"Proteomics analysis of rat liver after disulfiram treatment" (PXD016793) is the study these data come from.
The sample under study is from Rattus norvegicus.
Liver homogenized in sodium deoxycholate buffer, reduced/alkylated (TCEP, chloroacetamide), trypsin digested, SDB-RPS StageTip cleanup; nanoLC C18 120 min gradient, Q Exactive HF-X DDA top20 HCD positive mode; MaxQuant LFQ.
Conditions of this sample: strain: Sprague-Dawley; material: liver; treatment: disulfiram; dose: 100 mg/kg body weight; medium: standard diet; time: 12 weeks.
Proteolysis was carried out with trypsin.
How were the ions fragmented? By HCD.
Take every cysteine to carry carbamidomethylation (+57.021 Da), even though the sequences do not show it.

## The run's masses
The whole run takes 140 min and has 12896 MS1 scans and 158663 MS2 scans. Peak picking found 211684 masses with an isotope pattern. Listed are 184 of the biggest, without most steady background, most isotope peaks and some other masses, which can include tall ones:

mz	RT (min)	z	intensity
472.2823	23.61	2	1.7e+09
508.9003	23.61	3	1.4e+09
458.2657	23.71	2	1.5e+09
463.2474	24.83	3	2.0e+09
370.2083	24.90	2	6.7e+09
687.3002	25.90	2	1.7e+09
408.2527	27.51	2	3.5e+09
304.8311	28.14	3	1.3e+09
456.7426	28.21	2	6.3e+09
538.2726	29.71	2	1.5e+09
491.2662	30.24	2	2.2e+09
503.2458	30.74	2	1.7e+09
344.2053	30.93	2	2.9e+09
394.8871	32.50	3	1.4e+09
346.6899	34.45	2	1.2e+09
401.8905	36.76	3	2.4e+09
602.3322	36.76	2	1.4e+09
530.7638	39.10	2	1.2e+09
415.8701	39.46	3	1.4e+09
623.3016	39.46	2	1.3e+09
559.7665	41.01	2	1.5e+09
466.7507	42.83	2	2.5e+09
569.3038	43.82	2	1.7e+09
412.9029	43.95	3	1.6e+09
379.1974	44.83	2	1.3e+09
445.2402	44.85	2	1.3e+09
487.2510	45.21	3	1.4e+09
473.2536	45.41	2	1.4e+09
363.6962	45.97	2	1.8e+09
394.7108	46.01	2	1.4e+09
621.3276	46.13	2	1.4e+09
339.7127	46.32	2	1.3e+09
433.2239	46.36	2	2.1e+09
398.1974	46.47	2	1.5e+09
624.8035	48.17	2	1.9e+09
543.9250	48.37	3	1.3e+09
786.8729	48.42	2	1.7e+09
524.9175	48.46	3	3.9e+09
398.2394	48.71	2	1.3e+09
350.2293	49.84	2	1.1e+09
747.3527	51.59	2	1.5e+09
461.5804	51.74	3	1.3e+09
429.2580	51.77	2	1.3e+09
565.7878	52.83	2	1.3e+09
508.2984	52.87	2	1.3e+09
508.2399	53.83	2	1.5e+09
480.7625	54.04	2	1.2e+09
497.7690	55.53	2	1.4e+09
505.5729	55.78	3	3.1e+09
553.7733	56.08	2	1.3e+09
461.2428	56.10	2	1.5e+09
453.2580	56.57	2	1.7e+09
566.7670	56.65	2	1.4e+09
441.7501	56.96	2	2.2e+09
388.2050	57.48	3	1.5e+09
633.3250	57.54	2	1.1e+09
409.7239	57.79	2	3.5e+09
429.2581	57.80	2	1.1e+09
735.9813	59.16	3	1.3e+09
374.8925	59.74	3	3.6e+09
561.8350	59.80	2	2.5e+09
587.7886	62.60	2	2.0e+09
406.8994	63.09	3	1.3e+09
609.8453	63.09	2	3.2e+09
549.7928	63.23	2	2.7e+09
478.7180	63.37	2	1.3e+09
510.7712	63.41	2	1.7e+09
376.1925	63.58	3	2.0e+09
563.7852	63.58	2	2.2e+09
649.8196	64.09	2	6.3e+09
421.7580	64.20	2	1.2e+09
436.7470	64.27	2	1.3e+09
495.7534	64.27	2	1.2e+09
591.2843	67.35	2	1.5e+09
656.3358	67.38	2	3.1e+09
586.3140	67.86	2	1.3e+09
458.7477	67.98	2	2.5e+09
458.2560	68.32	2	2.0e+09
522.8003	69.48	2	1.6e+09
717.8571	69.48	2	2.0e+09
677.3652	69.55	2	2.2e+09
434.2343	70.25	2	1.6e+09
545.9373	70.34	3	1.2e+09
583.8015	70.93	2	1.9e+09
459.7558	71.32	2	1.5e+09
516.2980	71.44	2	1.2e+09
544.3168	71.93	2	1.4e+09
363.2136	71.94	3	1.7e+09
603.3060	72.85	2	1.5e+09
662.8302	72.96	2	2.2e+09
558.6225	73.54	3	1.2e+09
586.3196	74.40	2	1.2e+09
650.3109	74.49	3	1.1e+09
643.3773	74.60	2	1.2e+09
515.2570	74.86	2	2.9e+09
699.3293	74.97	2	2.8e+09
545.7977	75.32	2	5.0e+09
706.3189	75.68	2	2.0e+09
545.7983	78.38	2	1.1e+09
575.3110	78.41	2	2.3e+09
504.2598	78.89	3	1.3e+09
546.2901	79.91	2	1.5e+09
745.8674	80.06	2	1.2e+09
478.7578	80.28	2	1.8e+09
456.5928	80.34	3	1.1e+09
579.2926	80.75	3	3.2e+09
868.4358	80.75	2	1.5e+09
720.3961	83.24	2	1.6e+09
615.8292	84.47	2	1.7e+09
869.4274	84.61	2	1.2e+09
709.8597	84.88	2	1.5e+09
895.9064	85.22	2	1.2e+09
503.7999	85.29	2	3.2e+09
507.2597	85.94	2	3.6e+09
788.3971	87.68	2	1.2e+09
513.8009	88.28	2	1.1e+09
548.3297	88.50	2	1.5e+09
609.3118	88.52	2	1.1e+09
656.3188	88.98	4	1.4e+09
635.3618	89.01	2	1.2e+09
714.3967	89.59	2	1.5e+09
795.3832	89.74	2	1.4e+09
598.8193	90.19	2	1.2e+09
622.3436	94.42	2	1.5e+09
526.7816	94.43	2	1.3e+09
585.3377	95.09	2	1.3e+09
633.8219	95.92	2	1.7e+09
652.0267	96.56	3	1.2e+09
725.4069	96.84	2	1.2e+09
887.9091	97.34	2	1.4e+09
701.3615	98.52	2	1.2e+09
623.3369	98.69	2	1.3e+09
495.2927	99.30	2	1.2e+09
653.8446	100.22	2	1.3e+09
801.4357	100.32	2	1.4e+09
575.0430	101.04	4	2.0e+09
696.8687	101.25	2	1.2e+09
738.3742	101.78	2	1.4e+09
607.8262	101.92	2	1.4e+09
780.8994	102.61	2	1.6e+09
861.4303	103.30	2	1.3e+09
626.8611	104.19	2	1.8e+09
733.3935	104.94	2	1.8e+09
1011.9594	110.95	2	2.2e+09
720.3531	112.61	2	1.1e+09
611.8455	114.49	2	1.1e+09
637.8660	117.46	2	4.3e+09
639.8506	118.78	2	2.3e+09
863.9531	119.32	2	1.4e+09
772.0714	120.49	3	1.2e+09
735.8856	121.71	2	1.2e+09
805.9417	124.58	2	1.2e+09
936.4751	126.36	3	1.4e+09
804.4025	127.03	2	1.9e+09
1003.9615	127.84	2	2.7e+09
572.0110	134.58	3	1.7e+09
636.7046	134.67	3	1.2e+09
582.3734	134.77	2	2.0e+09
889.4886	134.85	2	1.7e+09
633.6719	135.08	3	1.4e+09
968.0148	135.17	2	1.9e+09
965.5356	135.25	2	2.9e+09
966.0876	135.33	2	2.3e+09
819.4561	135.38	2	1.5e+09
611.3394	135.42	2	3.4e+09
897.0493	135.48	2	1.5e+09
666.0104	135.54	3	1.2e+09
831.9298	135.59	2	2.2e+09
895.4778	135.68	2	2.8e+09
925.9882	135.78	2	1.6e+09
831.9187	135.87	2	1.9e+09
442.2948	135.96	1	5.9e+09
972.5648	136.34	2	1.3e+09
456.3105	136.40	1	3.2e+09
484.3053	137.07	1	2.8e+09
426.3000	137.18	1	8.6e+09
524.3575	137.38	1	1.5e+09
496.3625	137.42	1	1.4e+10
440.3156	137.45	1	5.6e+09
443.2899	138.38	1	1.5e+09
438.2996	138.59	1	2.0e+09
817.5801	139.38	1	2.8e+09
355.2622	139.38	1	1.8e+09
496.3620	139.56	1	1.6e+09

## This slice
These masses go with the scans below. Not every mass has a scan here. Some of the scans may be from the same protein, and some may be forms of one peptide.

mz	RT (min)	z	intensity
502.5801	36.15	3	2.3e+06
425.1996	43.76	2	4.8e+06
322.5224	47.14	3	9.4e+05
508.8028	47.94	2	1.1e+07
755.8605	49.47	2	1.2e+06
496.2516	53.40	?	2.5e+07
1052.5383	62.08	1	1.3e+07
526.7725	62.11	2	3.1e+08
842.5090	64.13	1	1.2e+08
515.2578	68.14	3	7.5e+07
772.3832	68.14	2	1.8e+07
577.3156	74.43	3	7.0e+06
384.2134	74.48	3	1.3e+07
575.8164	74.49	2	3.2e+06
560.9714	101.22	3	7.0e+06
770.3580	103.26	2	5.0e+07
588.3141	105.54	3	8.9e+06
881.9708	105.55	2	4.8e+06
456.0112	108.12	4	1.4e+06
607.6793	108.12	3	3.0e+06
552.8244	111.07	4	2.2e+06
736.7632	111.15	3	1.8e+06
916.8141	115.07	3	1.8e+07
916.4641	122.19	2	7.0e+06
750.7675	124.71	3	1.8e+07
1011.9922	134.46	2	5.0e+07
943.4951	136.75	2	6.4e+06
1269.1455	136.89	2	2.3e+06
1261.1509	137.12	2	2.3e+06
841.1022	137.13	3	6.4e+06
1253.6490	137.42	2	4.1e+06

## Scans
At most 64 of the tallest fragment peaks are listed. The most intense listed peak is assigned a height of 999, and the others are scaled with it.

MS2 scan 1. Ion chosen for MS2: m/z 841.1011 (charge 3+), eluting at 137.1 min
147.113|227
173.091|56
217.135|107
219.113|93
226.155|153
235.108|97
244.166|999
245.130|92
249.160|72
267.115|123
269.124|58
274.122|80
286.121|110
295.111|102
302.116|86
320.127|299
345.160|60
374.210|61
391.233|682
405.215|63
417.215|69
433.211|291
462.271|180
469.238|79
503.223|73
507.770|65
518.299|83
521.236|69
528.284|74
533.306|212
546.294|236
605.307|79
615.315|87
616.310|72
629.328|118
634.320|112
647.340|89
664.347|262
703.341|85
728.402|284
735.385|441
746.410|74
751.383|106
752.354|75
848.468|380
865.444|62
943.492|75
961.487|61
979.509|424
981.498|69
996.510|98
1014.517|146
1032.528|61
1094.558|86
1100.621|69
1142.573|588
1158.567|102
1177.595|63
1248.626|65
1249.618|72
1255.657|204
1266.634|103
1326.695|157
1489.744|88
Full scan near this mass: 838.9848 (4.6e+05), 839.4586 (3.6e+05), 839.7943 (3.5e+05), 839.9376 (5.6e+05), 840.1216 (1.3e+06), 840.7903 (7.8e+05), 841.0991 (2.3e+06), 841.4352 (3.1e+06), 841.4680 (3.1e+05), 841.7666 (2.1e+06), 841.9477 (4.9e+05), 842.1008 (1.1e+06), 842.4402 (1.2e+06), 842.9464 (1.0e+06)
Rank 1: ATM(+15.99)LLTVGGTAYAIYMLAMAAFPK [99%]
From: Cytochrome c oxidase subunit 7A2, mitochondrial (Cox7a2, P35171)
Matched peaks: 244.166 is y2, 391.233 is y3, 1142.573 is y10, 735.385 is y7, 979.509 is y9, 848.468 is y8, 320.127 is b3, 433.211 is b4, 728.402 is b7-H2O, 664.347 is y6, 546.294 is b5, 147.113 is y1, 533.306 is y5, 1255.657 is y11, 462.271 is y4, 1326.695 is y12, 226.155 is y2-H2O, 1014.517 is b11-H2O, 267.115 is int(YM-CO), 629.328 is b6-H2O, 217.135 is int(ML-CO), 1266.634 is b13, 295.111 is int(YM), 235.108 is int(AY), 219.113 is int(AF), 245.130 is int(ML), 647.340 is b6, 1489.744 is y13, 302.116 is b3-H2O, 518.299 is a5, 274.122 is int(AMA), 943.492 is b10-H2O, 746.410 is b7, 528.284 is b5-H2O, 1248.626 is b13-H2O, 1177.595 is b12-H2O, 405.215 is a4, 374.210 is y3-NH3, 1032.528 is b11, 345.160 is int(AMAA), 173.091 is b2

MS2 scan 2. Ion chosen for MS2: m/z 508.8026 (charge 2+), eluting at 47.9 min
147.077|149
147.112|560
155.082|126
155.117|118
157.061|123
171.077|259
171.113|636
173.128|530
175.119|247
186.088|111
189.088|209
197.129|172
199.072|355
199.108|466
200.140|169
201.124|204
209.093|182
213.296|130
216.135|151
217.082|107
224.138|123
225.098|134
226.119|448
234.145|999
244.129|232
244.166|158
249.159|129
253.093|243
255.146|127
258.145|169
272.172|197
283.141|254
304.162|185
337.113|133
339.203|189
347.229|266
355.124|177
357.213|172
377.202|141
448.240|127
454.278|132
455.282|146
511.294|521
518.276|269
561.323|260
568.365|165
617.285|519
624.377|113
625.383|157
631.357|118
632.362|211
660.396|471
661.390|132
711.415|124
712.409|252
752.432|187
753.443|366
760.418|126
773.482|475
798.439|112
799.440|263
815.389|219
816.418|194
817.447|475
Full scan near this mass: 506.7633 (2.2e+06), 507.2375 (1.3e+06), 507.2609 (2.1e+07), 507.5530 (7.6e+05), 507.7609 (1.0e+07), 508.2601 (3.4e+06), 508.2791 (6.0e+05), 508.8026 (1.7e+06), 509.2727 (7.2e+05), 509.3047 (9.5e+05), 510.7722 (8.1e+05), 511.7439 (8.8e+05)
Rank 1: DKLVLATEK [99%]
From: Angiotensinogen (Agt, P01015)
Matched peaks: 147.112 is y1, 773.482 is y7, 660.396 is y6, 226.119 is b2-H2O, 561.323 is y5, 244.129 is b2, 339.203 is b3-H2O, 357.213 is b3, 258.145 is y2-H2O, 216.135 is a2, 377.202 is y3, 448.240 is y4

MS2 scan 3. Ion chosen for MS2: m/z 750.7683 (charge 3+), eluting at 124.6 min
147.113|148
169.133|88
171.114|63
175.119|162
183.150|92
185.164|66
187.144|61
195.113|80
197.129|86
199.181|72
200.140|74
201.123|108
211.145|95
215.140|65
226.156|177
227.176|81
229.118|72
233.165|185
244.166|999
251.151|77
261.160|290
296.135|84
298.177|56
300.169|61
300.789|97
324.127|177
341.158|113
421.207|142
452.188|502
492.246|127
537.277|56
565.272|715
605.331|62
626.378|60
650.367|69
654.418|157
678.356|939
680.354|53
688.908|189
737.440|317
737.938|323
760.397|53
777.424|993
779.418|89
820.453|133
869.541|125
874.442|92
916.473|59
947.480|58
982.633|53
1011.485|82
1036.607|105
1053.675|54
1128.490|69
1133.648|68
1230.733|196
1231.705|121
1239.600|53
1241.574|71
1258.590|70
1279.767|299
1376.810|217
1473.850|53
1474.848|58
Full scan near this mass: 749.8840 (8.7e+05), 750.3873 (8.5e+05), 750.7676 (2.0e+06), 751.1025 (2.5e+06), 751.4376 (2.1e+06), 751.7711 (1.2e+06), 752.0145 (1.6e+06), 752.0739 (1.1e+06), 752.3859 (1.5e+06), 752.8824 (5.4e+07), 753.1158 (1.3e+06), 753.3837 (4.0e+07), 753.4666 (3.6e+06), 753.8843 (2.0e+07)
Rank 1: (+42.01)-GSHQLLVPPPEALSKPLSIPK [99%]
From: Alanine--glyoxylate aminotransferase (Agxt, P09139)
Matched peaks: 244.166 is y2, 777.424 is b7, 678.356 is b6, 565.272 is b5, 452.188 is b4, 737.938 is y14²⁺ isotope, 737.440 is y14²⁺, 1279.767 is y12, 1376.810 is y13, 688.908 is y13²⁺, 324.127 is b3, 226.156 is y2-H2O, 654.418 is y6, 147.113 is y1, 421.207 is int(PPPE), 492.246 is int(PPPEA), 869.541 is y8, 201.123 is int(LS), 211.145 is int(PL), 183.150 is int(PL-CO), 169.133 is int(VP-CO), 197.129 is int(VP), 296.135 is a3, 227.176 is int(LL), 195.113 is int(PP), 199.181 is int(LL-CO), 605.331 is int(PPPEAL), 1474.848 is y14 isotope, 537.277 is a5, 298.177 is int(PLS), 1053.675 is y10, 982.633 is y9, 1473.850 is y14, 760.397 is b7-NH3

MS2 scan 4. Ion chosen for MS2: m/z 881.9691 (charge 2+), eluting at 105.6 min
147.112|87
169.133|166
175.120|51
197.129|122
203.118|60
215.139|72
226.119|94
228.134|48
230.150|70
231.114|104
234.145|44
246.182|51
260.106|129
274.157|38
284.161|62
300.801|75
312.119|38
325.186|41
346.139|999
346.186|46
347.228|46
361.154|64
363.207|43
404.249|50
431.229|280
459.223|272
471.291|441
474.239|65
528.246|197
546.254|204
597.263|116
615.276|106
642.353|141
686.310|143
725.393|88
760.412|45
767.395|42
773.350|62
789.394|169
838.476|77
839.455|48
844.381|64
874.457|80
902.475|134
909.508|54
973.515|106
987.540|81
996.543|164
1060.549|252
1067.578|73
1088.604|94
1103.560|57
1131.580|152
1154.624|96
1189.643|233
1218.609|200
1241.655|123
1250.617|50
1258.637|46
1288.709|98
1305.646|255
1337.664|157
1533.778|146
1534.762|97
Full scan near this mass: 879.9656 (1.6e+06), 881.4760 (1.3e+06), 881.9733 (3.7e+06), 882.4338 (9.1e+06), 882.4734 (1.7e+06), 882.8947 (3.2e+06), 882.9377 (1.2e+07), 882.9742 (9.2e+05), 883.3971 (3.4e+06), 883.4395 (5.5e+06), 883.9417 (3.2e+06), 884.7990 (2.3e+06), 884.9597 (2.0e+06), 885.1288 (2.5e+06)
Rank 1: TKPVSFYTDITYLSK [90%]
From: Alanine--glyoxylate aminotransferase (Agxt, P09139)
Matched peaks: 1337.664 is y11, 1533.778 is y13, 642.353 is b6-H2O, 147.112 is y1, 230.150 is b2, 1103.560 is y9, 1250.617 is y10, 839.455 is y7, 347.228 is y3, 234.145 is y2, 767.395 is y13²⁺

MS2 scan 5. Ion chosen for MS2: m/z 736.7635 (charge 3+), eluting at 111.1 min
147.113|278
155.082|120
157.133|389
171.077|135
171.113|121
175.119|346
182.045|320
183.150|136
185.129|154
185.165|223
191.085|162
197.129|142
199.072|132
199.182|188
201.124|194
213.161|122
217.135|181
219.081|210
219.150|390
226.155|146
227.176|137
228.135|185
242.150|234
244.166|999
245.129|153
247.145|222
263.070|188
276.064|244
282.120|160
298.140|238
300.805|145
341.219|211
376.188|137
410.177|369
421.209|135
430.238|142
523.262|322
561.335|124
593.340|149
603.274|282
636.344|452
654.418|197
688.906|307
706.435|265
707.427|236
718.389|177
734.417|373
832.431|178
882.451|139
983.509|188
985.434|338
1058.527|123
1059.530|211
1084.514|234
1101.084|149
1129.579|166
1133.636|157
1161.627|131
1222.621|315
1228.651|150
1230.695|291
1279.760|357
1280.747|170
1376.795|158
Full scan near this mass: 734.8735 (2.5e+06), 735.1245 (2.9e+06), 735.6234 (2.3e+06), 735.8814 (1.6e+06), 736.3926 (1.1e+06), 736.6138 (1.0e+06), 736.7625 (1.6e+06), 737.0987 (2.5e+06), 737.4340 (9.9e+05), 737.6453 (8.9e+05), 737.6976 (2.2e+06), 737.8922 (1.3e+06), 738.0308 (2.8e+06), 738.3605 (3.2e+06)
Relative to scan 3, this peptide measures about 42.01 Da lighter. Recurring here: scan 3's y1, y2, y6, y12, y13 and y13²⁺. Shifted by that mass: scan 3's b3 to 282.120, b4 to 410.177, b5 to 523.262, b6 to 636.344.
Rank 1: GSHQLLVPPPEALSKPLSIPK [90%]
From: Alanine--glyoxylate aminotransferase (Agxt, P09139)
Matched peaks: 244.166 is y2, 636.344 is b6, 410.177 is b4, 1279.760 is y12, 523.262 is b5, 688.906 is y13²⁺, 147.113 is y1, 298.140 is int(PEA), 654.418 is y6, 718.389 is b7-NH3, 282.120 is b3, 1376.795 is y13, 226.155 is y2-H2O, 421.209 is int(PPPE)

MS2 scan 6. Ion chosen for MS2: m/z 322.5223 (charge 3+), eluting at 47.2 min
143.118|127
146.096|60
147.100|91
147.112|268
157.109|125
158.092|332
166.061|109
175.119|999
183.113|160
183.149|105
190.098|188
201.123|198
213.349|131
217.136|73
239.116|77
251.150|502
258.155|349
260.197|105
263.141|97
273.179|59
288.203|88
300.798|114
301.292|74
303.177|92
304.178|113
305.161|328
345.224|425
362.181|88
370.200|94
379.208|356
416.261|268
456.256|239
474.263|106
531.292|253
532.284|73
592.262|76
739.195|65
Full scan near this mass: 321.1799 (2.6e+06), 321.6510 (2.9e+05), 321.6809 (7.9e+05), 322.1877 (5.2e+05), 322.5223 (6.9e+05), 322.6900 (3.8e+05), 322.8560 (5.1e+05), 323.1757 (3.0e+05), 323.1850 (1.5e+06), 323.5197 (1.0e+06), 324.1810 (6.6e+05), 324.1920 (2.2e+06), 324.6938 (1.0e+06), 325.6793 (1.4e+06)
Rank 1: LHQLEGLR [99%]
From: Molybdenum cofactor biosynthesis protein 1 (Mocs1, A6JIC9)
Matched peaks: 175.119 is y1, 251.150 is b2, 345.224 is y3, 379.208 is b3, 158.092 is y1-NH3, 456.256 is y4-H2O, 157.109 is y1-H2O, 474.263 is y4, 362.181 is b3-NH3, 288.203 is y2

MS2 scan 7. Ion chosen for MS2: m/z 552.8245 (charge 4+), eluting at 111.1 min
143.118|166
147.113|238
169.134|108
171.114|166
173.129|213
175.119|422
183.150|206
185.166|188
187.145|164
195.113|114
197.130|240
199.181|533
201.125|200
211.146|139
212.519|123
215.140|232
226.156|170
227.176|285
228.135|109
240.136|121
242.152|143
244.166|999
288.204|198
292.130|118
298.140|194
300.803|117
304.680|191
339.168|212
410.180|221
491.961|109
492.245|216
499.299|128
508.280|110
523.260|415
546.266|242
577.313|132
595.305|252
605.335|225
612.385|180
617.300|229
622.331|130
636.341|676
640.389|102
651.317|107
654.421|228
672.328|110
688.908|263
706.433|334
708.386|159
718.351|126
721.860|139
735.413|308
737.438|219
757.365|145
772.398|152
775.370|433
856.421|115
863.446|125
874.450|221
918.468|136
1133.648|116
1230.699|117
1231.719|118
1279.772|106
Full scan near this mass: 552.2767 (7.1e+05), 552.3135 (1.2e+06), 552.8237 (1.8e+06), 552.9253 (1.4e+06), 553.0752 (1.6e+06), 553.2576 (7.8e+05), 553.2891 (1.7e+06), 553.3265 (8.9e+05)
Same neutral mass as scan 5, at another charge and at about the same time. Recurring here: that scan's b4, b5, b6, y1, y2, y6, y12 and y13²⁺.
Rank 1: GSHQLLVPPPEALSKPLSIPK [90%]
From: Alanine--glyoxylate aminotransferase (Agxt, P09139)
Matched peaks: 244.166 is y2, 636.341 is b6, 523.260 is b5, 735.413 is b7, 688.908 is y13²⁺, 595.305 is int(PPEALS), 147.113 is y1, 654.421 is y6, 410.180 is b4, 737.438 is y14²⁺, 492.245 is int(PPPEA), 298.140 is int(PEA), 226.156 is y2-H2O, 508.280 is int(PPEAL), 491.961 is y14³⁺, 1279.772 is y12, 640.389 is y12²⁺

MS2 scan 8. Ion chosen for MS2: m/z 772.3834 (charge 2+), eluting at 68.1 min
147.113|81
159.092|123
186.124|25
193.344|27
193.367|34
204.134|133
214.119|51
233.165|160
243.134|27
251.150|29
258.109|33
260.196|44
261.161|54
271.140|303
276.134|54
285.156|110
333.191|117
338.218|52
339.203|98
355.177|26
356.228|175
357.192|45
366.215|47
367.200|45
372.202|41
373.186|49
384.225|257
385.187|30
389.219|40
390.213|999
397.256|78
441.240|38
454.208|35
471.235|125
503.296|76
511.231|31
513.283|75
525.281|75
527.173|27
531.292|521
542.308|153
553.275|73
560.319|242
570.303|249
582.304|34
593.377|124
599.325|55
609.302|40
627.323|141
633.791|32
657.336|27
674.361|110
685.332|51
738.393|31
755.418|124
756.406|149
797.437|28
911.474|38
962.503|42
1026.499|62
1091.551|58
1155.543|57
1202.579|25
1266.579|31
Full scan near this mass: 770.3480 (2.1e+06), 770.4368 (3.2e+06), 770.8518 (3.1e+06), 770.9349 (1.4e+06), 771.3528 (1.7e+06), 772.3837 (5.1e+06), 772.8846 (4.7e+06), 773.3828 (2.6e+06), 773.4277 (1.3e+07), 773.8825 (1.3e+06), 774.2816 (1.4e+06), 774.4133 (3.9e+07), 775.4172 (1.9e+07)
Rank 1: LFQEDNGM(+15.99)PVHLK [90%]
From: Cytochrome c oxidase subunit 7A2, mitochondrial (Cox7a2, P35171)
Matched peaks: 233.165 is a2, 593.377 is y5, 147.113 is y1, 397.256 is y3, 1026.499 is y9, 1091.551 is y10-CH4SO, 1155.543 is y10, 261.161 is b2, 260.196 is y2, 962.503 is y9-CH4SO, 389.219 is b3, 911.474 is y8, 633.791 is b11-H2O²⁺, 797.437 is y7

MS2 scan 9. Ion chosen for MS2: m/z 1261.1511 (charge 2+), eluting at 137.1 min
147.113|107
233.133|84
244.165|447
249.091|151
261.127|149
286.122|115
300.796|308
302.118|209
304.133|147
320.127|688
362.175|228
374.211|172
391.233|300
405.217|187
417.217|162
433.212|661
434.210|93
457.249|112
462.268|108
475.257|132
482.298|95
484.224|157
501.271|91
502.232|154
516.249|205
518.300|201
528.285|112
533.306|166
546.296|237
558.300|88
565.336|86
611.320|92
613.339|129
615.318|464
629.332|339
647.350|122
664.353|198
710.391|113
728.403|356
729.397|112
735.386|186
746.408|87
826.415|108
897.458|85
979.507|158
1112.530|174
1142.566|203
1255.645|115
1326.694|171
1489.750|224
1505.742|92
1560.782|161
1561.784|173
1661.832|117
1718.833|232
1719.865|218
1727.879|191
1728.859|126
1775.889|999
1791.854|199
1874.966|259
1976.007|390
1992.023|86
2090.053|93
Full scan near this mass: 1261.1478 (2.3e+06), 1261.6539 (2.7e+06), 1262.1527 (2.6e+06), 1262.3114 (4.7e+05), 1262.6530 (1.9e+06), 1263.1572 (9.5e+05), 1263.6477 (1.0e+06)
The same neutral mass as scan 1, in a different charge state and at about the same time. The peaks in common include scan 1's y5, y6, y7, y9, y10, y11, y12 and y13.
Rank 1: ATM(+15.99)LLTVGGTAYAIYMLAMAAFPK [99%]
From: Cytochrome c oxidase subunit 7A2, mitochondrial (Cox7a2, P35171)
Matched peaks: 1775.889 is y17, 320.127 is b3, 433.212 is b4, 244.165 is y2, 1976.007 is y19, 728.403 is b7-H2O, 629.332 is b6-H2O, 391.233 is y3, 1874.966 is y18, 546.296 is b5, 1718.833 is y16, 362.175 is int(TM(+15.99)L), 1489.750 is y13, 302.118 is b3-H2O, 1142.566 is y10, 518.300 is a5, 664.353 is y6, 405.217 is a4, 735.386 is y7, 1561.784 is y14 isotope, 374.211 is y3-NH3, 1326.694 is y12, 533.306 is y5, 1560.782 is y14, 979.507 is y9, 249.091 is int(TM(+15.99)), 261.127 is int(M(+15.99)L), 475.257 is int(TM(+15.99)LL), 647.350 is b6, 1661.832 is y15, 1255.645 is y11, 528.285 is b5-H2O, 462.268 is y4, 147.113 is y1, 482.298 is b5-CH4SO, 746.408 is b7, 233.133 is int(M(+15.99)L-CO)

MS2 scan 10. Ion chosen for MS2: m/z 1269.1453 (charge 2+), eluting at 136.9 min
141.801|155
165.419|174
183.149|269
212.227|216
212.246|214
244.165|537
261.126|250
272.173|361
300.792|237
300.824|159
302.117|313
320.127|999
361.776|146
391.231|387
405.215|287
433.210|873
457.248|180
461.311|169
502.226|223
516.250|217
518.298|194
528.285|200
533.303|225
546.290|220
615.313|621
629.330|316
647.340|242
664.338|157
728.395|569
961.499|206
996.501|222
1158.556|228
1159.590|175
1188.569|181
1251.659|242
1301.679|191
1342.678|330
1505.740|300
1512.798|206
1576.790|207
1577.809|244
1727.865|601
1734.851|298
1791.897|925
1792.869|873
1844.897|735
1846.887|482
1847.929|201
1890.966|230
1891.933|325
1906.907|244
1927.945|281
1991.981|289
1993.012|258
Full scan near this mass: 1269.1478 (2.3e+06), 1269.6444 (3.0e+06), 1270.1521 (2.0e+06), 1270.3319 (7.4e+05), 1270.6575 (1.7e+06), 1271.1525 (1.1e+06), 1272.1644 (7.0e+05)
Relative to scan 9, this peptide measures about 15.99 Da heavier. Shared peaks include scan 9's b3, b4, b5, b6, y2, y3, y5 and y6. Moved by the same mass: scan 9's y10 to 1158.556, y12 to 1342.678, y13 to 1505.740, y14 to 1576.790, y16 to 1734.851.
Rank 1: ATM(+15.99)LLTVGGTAYAIYM(+15.99)LAMAAFPK [95%] or ATM(+15.99)LLTVGGTAYAIYMLAM(+15.99)AAFPK [5%]
These differ only in where the modification sits.
From: Cytochrome c oxidase subunit 7A2, mitochondrial (Cox7a2, P35171)
Matched peaks under the best match: 320.127 is b3, 1791.897 is y17, 433.210 is b4, 1727.865 is y17-CH4SO, 728.395 is b7-H2O, 244.165 is y2, 391.231 is y3, 1342.678 is y12, 629.330 is b6-H2O, 302.117 is b3-H2O, 1505.740 is y13, 1734.851 is y16, 1991.981 is y19, 405.215 is a4, 261.126 is int(M(+15.99)L), 647.340 is b6, 1890.966 is y18, 1158.556 is y10, 533.303 is y5, 996.501 is y19²⁺, 546.290 is b5, 1576.790 is y14, 961.499 is b10, 528.285 is b5-H2O, 518.298 is a5, 664.338 is y6

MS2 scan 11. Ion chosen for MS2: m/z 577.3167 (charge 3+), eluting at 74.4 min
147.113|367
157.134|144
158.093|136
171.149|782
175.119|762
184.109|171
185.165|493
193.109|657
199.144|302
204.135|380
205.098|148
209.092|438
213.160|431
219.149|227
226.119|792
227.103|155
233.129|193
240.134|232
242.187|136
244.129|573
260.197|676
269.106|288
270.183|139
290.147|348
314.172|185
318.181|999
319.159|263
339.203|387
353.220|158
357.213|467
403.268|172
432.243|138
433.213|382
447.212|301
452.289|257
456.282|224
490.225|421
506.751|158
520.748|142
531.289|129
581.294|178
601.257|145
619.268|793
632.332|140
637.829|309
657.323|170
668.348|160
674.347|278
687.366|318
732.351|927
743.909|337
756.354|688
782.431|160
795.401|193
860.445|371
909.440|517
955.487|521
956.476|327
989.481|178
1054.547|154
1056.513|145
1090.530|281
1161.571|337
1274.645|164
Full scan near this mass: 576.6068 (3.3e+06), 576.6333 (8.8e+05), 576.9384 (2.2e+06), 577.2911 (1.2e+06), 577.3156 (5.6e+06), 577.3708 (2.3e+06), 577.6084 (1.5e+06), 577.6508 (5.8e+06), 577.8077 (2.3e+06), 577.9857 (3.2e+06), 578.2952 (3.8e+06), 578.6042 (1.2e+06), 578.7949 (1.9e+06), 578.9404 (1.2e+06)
Compared with scan 2, the neutral mass is about 713.34 Da heavier. Recurring here: scan 2's b2 and b3. Shifted by that mass: scan 2's y1 to 860.445 (y7 here), y3 to 1090.530 (y9 here), y4 to 1161.571 (y10 here), y5 to 1274.645 (y11 here).
Rank 1: DKLVLATEKLEAEDR [99%]
From: Angiotensinogen (Agt, P01015)
Matched peaks: 732.351 is y6, 619.268 is y5, 226.119 is b2-H2O, 175.119 is y1, 244.129 is b2, 357.213 is b3, 490.225 is y4, 339.203 is b3-H2O, 860.445 is y7, 290.147 is y2, 743.909 is y13²⁺, 1161.571 is y10, 687.366 is y12²⁺, 637.829 is y11²⁺, 1090.530 is y9, 456.282 is b4, 314.172 is int(LEA), 989.481 is y8, 581.294 is y10²⁺, 1274.645 is y11, 227.103 is b2-NH3, 601.257 is y5-H2O, 158.093 is y1-NH3

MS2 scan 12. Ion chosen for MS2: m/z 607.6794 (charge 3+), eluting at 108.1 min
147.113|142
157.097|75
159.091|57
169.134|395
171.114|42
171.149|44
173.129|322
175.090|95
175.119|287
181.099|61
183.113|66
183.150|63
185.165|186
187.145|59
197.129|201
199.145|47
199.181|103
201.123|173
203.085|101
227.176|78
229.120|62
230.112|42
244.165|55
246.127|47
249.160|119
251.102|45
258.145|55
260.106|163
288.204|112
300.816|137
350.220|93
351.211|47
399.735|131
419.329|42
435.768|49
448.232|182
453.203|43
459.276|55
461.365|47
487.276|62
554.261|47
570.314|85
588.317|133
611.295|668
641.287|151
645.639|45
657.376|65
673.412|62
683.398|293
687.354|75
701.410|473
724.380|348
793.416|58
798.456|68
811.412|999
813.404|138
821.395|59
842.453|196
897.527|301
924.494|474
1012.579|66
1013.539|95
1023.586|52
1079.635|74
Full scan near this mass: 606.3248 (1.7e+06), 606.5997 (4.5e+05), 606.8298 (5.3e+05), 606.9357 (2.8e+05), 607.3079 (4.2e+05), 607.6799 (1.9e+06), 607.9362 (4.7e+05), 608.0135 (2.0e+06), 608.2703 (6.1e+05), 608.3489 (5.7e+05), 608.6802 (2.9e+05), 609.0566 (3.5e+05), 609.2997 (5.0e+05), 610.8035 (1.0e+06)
Rank 1: VIHHTLPVISLYCLR [99%]
From: Alanine--glyoxylate aminotransferase (Agxt, P09139)
Matched peaks: 811.412 is y6, 611.295 is y4, 924.494 is y7, 701.410 is b6, 169.134 is int(PV-CO), 724.380 is y5, 173.129 is int(IS-CO), 897.527 is b8, 683.398 is b6-H2O, 175.119 is y1, 197.129 is int(PV), 185.165 is a2, 448.232 is y3, 201.123 is int(IS), 588.317 is b5, 399.735 is b7²⁺, 288.204 is y2, 350.220 is b3, 570.314 is b5-H2O, 1079.635 is b10-H2O, 798.456 is b7, 183.113 is int(IS-H2O), 673.412 is a6, 487.276 is b4, 351.211 is b6²⁺

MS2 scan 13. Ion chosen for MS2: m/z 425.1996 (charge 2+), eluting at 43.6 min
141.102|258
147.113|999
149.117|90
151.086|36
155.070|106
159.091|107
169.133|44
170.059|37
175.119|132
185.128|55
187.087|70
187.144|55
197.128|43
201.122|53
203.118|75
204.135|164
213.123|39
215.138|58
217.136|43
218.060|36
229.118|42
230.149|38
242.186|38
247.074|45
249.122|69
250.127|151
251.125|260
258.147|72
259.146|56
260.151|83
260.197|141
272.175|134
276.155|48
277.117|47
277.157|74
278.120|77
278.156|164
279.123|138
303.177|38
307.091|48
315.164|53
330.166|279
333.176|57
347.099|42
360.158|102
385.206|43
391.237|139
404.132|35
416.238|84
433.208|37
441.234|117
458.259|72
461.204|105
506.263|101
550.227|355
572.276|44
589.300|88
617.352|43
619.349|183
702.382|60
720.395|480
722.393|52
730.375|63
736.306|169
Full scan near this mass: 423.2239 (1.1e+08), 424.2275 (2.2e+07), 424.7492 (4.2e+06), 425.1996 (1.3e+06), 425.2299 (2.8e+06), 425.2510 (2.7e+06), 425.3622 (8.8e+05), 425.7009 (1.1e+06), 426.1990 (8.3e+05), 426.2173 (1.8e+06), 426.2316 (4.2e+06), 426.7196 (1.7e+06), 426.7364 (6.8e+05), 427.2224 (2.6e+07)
Rank 1: LWGCEGK [98%]
From: Alanine--glyoxylate aminotransferase (Agxt, P09139)
Matched peaks: 147.113 is y1, 550.227 is y5, 736.306 is y6, 204.135 is y2, 272.175 is a2, 159.091 is Imm-W, 333.176 is y3, 315.164 is y3-H2O, 347.099 is int(GCE)

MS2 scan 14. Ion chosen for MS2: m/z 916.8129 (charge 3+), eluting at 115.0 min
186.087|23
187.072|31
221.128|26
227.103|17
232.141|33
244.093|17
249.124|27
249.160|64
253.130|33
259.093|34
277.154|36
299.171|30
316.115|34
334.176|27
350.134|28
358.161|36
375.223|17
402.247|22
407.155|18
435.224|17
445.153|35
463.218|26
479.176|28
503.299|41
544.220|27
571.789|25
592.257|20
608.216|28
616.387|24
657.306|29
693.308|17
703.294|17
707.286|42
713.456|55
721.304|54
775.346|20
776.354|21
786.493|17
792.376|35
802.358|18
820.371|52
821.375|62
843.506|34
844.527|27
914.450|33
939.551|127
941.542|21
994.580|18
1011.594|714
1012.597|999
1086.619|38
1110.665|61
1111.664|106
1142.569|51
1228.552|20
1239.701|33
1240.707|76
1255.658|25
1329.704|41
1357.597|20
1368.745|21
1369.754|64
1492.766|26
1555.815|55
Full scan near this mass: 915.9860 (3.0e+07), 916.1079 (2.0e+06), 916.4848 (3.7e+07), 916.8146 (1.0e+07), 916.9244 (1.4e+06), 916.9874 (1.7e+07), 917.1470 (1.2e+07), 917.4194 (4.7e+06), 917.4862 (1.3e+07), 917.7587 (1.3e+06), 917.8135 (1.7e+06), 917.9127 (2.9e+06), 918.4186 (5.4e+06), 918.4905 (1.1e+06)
Rank 1: none found
Seems to contain ions of: LYGEEEVPAGGIITGIGR, 2+, precursor 915.99. Ions: 232.141 is y2, 277.154 is b2, 334.176 is b3, 402.247 is y4, 463.218 is b4, 592.257 is b5, 721.304 is b6, 820.371 is b7, 843.506 is y9, 1011.594 is y11, 1110.665 is y12, 1239.701 is y13, 1368.745 is y14

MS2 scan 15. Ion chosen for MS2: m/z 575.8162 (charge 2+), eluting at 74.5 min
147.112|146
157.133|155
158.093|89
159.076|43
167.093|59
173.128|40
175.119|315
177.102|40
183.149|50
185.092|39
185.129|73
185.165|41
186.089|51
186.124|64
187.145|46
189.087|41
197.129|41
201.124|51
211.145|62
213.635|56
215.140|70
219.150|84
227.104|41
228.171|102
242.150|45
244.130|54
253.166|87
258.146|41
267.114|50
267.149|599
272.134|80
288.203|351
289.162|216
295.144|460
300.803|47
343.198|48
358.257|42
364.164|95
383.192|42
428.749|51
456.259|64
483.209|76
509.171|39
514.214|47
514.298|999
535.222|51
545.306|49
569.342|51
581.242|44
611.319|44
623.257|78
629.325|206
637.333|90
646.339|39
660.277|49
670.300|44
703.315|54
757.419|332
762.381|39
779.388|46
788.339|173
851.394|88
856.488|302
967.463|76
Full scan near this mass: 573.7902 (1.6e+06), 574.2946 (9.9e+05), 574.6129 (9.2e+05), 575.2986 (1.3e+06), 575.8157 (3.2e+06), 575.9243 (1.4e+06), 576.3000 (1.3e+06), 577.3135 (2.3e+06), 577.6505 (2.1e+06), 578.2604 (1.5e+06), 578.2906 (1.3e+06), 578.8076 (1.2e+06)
Rank 1: FFVKDPEIR [99%]
From: Alanine--glyoxylate aminotransferase (Agxt, P09139)
Matched peaks: 514.298 is y4, 267.149 is a2, 295.144 is b2, 288.203 is y2, 757.419 is y6, 175.119 is y1, 856.488 is y7, 629.325 is y5, 228.171 is int(VK), 637.333 is b5, 158.093 is y1-NH3, 244.130 is int(KD), 428.749 is y7²⁺, 343.198 is int(VKD), 611.319 is y5-H2O, 227.104 is int(PE)

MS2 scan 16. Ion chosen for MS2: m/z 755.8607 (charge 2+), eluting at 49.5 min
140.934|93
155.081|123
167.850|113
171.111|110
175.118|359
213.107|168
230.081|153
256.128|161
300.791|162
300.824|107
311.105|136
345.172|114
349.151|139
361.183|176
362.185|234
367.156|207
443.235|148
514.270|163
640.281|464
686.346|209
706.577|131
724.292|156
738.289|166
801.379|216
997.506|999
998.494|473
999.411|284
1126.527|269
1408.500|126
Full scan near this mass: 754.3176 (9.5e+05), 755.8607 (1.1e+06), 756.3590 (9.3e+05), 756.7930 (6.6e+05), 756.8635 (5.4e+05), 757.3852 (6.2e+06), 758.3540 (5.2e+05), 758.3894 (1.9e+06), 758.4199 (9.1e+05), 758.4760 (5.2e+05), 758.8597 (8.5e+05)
Rank 1: GPTEEPVDATAPGNR [99%]
From: Succinate dehydrogenase assembly factor 1, mitochondrial (Sdhaf1, B0K036)
Matched peaks: 997.506 is y10, 175.118 is y1, 1126.527 is y11, 801.379 is y8, 686.346 is y7, 367.156 is b4-H2O, 514.270 is y5, 256.128 is b3, 443.235 is y4, 155.081 is b2

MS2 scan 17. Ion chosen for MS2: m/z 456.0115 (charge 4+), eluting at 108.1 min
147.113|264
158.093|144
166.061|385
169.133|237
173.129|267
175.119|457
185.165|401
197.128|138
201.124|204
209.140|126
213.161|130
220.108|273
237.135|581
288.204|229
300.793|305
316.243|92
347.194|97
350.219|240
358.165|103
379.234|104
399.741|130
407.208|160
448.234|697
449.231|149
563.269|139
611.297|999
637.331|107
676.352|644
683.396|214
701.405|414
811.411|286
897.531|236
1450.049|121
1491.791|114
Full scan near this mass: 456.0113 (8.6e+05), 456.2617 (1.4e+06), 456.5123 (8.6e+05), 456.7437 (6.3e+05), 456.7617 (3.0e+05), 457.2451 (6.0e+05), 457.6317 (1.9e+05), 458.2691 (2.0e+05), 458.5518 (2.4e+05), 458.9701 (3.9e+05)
The same neutral mass as scan 12, at another charge and at about the same time. Shared peaks include that scan's b3, b6, b8, y1, y2, y3, y4 and y6.
Rank 1: VIHHTLPVISLYCLR [99%]
From: Alanine--glyoxylate aminotransferase (Agxt, P09139)
Matched peaks: 611.297 is y4, 448.234 is y3, 175.119 is y1, 701.405 is b6, 185.165 is a2, 811.411 is y6, 173.129 is int(IS-CO), 350.219 is b3, 169.133 is int(PV-CO), 897.531 is b8, 288.204 is y2, 683.396 is b6-H2O, 201.124 is int(IS), 158.093 is y1-NH3, 197.128 is int(PV), 213.161 is b2

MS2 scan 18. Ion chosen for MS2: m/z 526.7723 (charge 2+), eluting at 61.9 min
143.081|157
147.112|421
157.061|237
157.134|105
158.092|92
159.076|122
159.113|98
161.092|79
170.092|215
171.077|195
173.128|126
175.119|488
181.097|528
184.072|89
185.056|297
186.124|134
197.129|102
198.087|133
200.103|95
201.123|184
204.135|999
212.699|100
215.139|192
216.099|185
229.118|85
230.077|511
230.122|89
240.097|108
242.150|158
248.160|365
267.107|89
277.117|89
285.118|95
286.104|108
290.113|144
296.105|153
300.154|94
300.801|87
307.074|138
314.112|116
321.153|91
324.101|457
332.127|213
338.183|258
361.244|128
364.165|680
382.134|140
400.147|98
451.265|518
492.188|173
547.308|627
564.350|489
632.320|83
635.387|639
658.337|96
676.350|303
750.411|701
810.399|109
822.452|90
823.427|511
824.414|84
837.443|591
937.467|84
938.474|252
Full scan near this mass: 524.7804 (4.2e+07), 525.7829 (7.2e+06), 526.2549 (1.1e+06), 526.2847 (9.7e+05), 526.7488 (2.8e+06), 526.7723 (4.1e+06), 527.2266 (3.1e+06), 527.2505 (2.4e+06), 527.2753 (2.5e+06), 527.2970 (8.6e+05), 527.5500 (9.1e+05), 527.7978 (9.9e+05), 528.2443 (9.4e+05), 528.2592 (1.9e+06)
Rank 1: GGTSDALLYR [99%]
From: Cytochrome c oxidase subunit 7A2, mitochondrial (Cox7a2, P35171)
Matched peaks: 750.411 is y6, 635.387 is y5, 837.443 is y7, 451.265 is y3, 564.350 is y4, 175.119 is y1, 338.183 is y2, 216.099 is b3, 198.087 is b3-H2O, 400.147 is b5-H2O, 285.118 is b4-H2O, 300.154 is int(DAL), 158.092 is y1-NH3, 321.153 is y2-NH3

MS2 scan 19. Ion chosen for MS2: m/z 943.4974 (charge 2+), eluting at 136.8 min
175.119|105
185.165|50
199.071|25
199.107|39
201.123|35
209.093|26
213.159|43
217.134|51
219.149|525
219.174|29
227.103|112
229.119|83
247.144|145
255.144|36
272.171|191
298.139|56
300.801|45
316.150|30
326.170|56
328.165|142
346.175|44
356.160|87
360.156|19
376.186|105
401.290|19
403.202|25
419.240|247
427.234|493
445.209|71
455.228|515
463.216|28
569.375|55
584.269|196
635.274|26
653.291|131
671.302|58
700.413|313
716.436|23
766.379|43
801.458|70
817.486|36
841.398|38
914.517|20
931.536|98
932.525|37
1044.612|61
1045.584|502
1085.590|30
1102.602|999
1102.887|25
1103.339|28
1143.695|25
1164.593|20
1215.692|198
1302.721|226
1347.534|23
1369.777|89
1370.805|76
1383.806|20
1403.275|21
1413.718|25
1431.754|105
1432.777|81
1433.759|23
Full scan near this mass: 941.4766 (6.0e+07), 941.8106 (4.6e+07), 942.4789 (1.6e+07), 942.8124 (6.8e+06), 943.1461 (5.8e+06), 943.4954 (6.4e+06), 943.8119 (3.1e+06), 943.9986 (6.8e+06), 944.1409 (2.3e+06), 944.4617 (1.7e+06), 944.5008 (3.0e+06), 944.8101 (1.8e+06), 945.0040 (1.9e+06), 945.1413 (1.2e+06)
Rank 1: (-17.03)-QPFVESLGPFTPAIFPR [99%]
From: Angiotensinogen (Agt, P01015)
Matched peaks: 1102.602 is y10, 219.149 is int(FV-CO), 455.228 is b4, 1045.584 is y9, 427.234 is a4, 700.413 is y6, 419.240 is y3, 1302.721 is y12, 1215.692 is y11, 584.269 is b5, 272.171 is y2, 247.144 is int(FV), 328.165 is a3, 653.291 is b6-H2O, 1431.754 is y13, 175.119 is y1, 376.186 is int(FVE), 356.160 is b3, 229.119 is int(VE), 801.458 is y7, 671.302 is b6, 298.139 is int(VES-H2O), 346.175 is int(PFT), 766.379 is b7-H2O, 199.107 is int(TP), 255.144 is y2-NH3, 201.123 is int(SL), 316.150 is int(VES), 463.216 is int(FVES), 209.093 is b2

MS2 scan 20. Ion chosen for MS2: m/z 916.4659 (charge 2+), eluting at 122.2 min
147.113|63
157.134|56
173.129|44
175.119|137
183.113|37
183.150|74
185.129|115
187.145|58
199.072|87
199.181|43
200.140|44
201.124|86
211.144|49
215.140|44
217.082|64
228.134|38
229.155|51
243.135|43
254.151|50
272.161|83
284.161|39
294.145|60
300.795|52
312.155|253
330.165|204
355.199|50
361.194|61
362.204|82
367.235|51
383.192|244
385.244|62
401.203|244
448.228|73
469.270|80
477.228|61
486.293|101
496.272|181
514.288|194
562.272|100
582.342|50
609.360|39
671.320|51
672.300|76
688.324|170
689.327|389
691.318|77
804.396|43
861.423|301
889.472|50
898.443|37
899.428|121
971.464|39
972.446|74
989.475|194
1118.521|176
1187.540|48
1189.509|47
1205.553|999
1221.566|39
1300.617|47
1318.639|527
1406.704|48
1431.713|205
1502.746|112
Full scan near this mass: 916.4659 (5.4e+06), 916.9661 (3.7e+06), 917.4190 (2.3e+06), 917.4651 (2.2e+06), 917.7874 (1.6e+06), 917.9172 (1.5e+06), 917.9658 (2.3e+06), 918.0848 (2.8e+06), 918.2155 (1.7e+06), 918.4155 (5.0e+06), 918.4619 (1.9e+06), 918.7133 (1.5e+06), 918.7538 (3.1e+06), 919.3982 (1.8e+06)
Rank 1: ESLALISEQGLENSWR [99%]
From: Alanine--glyoxylate aminotransferase (Agxt, P09139)
Matched peaks: 1205.553 is y10, 1318.639 is y11, 861.423 is y7, 312.155 is b3-H2O, 383.192 is b4-H2O, 401.203 is b4, 1431.713 is y12, 330.165 is b3, 989.475 is y8, 514.288 is b5, 496.272 is b5-H2O, 1118.521 is y9, 175.119 is y1, 185.129 is int(LA), 1502.746 is y13, 486.293 is a5, 562.272 is y4, 199.072 is b2-H2O, 201.124 is int(SL), 272.161 is int(SLA), 691.318 is y5, 972.446 is y8-NH3, 448.228 is y3, 217.082 is b2, 385.244 is int(SLAL), 361.194 is y2, 157.134 is int(LA-CO), 254.151 is int(SLA-H2O), 1187.540 is y10-H2O, 1300.617 is y11-H2O, 173.129 is int(SL-CO), 215.140 is int(LE-CO), 804.396 is y6, 243.135 is int(LE), 609.360 is b6-H2O, 971.464 is y8-H2O, 183.113 is int(SL-H2O)

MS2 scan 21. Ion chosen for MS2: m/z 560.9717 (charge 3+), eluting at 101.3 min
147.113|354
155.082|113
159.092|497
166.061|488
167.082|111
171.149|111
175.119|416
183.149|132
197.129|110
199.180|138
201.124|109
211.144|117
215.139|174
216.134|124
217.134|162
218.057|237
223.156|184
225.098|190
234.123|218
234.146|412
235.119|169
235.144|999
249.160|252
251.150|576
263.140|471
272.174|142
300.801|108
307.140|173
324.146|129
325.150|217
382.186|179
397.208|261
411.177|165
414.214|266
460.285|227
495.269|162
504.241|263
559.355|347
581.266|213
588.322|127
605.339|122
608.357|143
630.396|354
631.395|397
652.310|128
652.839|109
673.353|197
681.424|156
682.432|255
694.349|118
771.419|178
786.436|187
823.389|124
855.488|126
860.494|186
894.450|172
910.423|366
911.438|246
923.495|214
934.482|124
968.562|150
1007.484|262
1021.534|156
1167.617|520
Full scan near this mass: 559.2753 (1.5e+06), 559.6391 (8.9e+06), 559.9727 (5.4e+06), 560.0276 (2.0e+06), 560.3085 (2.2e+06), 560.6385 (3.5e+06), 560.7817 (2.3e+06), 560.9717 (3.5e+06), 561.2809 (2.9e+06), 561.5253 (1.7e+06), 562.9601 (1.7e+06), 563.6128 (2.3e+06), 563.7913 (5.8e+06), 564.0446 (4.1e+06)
Rank 1: VYIHPFHLLYYSK at M+1 [99%]
From: Angiotensinogen (Agt, P01015)
Matched peaks: 235.144 is a2, 1167.617 is y9, 263.140 is b2, 234.146 is y2, 147.113 is y1, 414.214 is int(YIH), 397.208 is y3, 923.495 is y7, 673.353 is y5, 786.436 is y6, 382.186 is int(HPF), 771.419 is int(PFHLLY), 894.450 is b7, 495.269 is b4-H2O, 608.357 is int(PFHLL), 216.134 is y2-H2O, 652.839 is y10²⁺

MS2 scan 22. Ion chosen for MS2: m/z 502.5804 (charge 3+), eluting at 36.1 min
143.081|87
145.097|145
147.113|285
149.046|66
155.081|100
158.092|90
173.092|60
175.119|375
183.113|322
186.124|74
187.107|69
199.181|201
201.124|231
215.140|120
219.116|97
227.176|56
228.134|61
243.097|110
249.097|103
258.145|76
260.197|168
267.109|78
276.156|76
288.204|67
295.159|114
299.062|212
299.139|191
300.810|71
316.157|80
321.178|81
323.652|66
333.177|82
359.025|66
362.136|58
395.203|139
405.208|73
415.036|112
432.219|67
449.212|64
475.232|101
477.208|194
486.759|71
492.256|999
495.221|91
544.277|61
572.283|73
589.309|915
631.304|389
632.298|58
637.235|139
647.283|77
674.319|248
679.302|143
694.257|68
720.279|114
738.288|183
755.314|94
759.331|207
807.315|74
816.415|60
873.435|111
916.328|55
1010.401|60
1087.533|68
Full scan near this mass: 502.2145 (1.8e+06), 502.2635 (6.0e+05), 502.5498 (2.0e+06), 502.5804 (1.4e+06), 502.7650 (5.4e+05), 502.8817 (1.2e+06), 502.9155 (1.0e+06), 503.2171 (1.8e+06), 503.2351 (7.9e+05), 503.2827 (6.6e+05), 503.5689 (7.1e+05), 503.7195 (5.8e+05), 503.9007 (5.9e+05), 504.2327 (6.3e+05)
Rank 1: ATM(+15.99)VDVGGKPETER [99%]
From: Molybdenum cofactor biosynthesis protein 1 (Mocs1, A6JIC9)
Matched peaks: 631.304 is y5, 175.119 is y1, 145.097 is a2, 873.435 is y8, 155.081 is b2-H2O, 158.092 is y1-NH3, 316.157 is y5²⁺, 405.208 is y3, 486.759 is y9²⁺, 1087.533 is y10, 544.277 is y10²⁺, 173.092 is b2, 816.415 is y7
Likely co-fragmented peptide: EVEHCTCPPGYR, 3+, precursor 502.22. Ions: 395.203 is y3, 492.256 is y4, 495.221 is b4, 589.309 is y5, 916.328 is b7

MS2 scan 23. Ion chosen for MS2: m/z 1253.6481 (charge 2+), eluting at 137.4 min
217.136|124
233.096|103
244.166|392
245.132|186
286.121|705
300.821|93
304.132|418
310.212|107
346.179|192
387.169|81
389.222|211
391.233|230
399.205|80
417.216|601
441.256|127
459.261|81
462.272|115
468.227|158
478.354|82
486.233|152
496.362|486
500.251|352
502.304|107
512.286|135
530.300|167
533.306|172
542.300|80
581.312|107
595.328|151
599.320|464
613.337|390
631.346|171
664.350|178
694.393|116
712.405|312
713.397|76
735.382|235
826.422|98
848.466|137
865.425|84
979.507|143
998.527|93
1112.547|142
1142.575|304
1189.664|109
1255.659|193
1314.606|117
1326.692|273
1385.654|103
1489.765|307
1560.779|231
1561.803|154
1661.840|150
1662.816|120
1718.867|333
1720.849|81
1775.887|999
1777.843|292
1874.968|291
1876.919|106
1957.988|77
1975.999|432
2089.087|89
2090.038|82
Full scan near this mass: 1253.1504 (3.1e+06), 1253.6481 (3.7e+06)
Rank 1: ATMLLTVGGTAYAIYMLAMAAFPK at M+1 [99%]
From: Cytochrome c oxidase subunit 7A2, mitochondrial (Cox7a2, P35171)
Matched peaks: 1775.887 is y17, 286.121 is b3-H2O, 417.216 is b4, 1975.999 is y19, 304.132 is b3, 244.166 is y2, 613.337 is b6-H2O, 1718.867 is y16, 712.405 is b7-H2O, 1489.765 is y13, 1142.575 is y10, 1874.968 is y18, 1326.692 is y12, 735.382 is y7, 1560.779 is y14, 391.233 is y3, 389.222 is a4, 1255.659 is y11, 346.179 is int(TML), 245.132 is int(ML), 664.350 is y6, 533.306 is y5, 631.346 is b6, 530.300 is b5, 1661.840 is y15, 979.507 is y9, 848.466 is y8, 512.286 is b5-H2O, 217.136 is int(ML-CO), 462.272 is y4, 502.304 is a5, 233.096 is int(TM), 998.527 is b11-H2O, 2089.087 is y20, 459.261 is int(TMLL), 399.205 is b4-H2O, 1957.988 is y19-H2O

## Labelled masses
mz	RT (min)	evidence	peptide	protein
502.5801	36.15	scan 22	ATM(+15.99)VDVGGKPETER	Mocs1
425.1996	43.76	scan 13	LWGCEGK	Agxt
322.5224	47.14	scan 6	LHQLEGLR	Mocs1
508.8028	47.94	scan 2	DKLVLATEK	Agt
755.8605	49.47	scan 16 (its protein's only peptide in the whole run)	GPTEEPVDATAPGNR	Sdhaf1 (rests on one peptide)
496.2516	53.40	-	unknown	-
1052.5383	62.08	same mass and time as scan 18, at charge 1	GGTSDALLYR	Cox7a2
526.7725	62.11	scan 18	GGTSDALLYR	Cox7a2
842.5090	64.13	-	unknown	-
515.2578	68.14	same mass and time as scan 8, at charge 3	LFQEDNGM(+15.99)PVHLK	Cox7a2
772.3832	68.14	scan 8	LFQEDNGM(+15.99)PVHLK	Cox7a2
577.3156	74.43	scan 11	DKLVLATEKLEAEDR	Agt
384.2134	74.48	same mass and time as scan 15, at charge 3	FFVKDPEIR	Agxt
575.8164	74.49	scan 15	FFVKDPEIR	Agxt
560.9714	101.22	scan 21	VYIHPFHLLYYSK at M+1	Agt
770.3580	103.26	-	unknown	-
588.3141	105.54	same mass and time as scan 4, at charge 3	TKPVSFYTDITYLSK	Agxt
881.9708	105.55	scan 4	TKPVSFYTDITYLSK	Agxt
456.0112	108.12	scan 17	VIHHTLPVISLYCLR	Agxt
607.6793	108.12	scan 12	VIHHTLPVISLYCLR	Agxt
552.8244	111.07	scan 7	GSHQLLVPPPEALSKPLSIPK	Agxt
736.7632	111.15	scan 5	GSHQLLVPPPEALSKPLSIPK	Agxt
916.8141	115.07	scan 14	unknown	-
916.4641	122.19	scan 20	ESLALISEQGLENSWR	Agxt
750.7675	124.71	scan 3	(+42.01)-GSHQLLVPPPEALSKPLSIPK	Agxt
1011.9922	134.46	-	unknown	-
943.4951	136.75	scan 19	(-17.03)-QPFVESLGPFTPAIFPR	Agt
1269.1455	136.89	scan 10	ATM(+15.99)LLTVGGTAYAIYM(+15.99)LAMAAFPK (site uncertain)	Cox7a2
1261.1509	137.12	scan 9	ATM(+15.99)LLTVGGTAYAIYMLAMAAFPK	Cox7a2
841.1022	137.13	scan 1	ATM(+15.99)LLTVGGTAYAIYMLAMAAFPK	Cox7a2
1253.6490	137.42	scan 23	ATMLLTVGGTAYAIYMLAMAAFPK at M+1	Cox7a2

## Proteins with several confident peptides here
- Scans 1, 8, 9, 10, 18 and 23: 3 peptides of Cytochrome c oxidase subunit 7A2, mitochondrial (Cox7a2, P35171). These scans cover residues 34-80 of its 83 residues.
- Scans 2, 11, 19 and 21: 4 peptides of Angiotensinogen (Agt, P01015). These scans cover residues 27-39, 77-91 and 211-227 of its 477 residues.
- Scans 3, 4, 5, 7, 12, 13, 15, 17 and 20: 6 peptides of Alanine--glyoxylate aminotransferase (Agxt, P09139). These scans cover residues 24-44, 257-278, 281-311 and 331-339 of its 414 residues.
- Scans 6 and 22: 2 peptides of Molybdenum cofactor biosynthesis protein 1 (Mocs1, A6JIC9). These scans cover residues 142-149 and 491-504 of its 636 residues.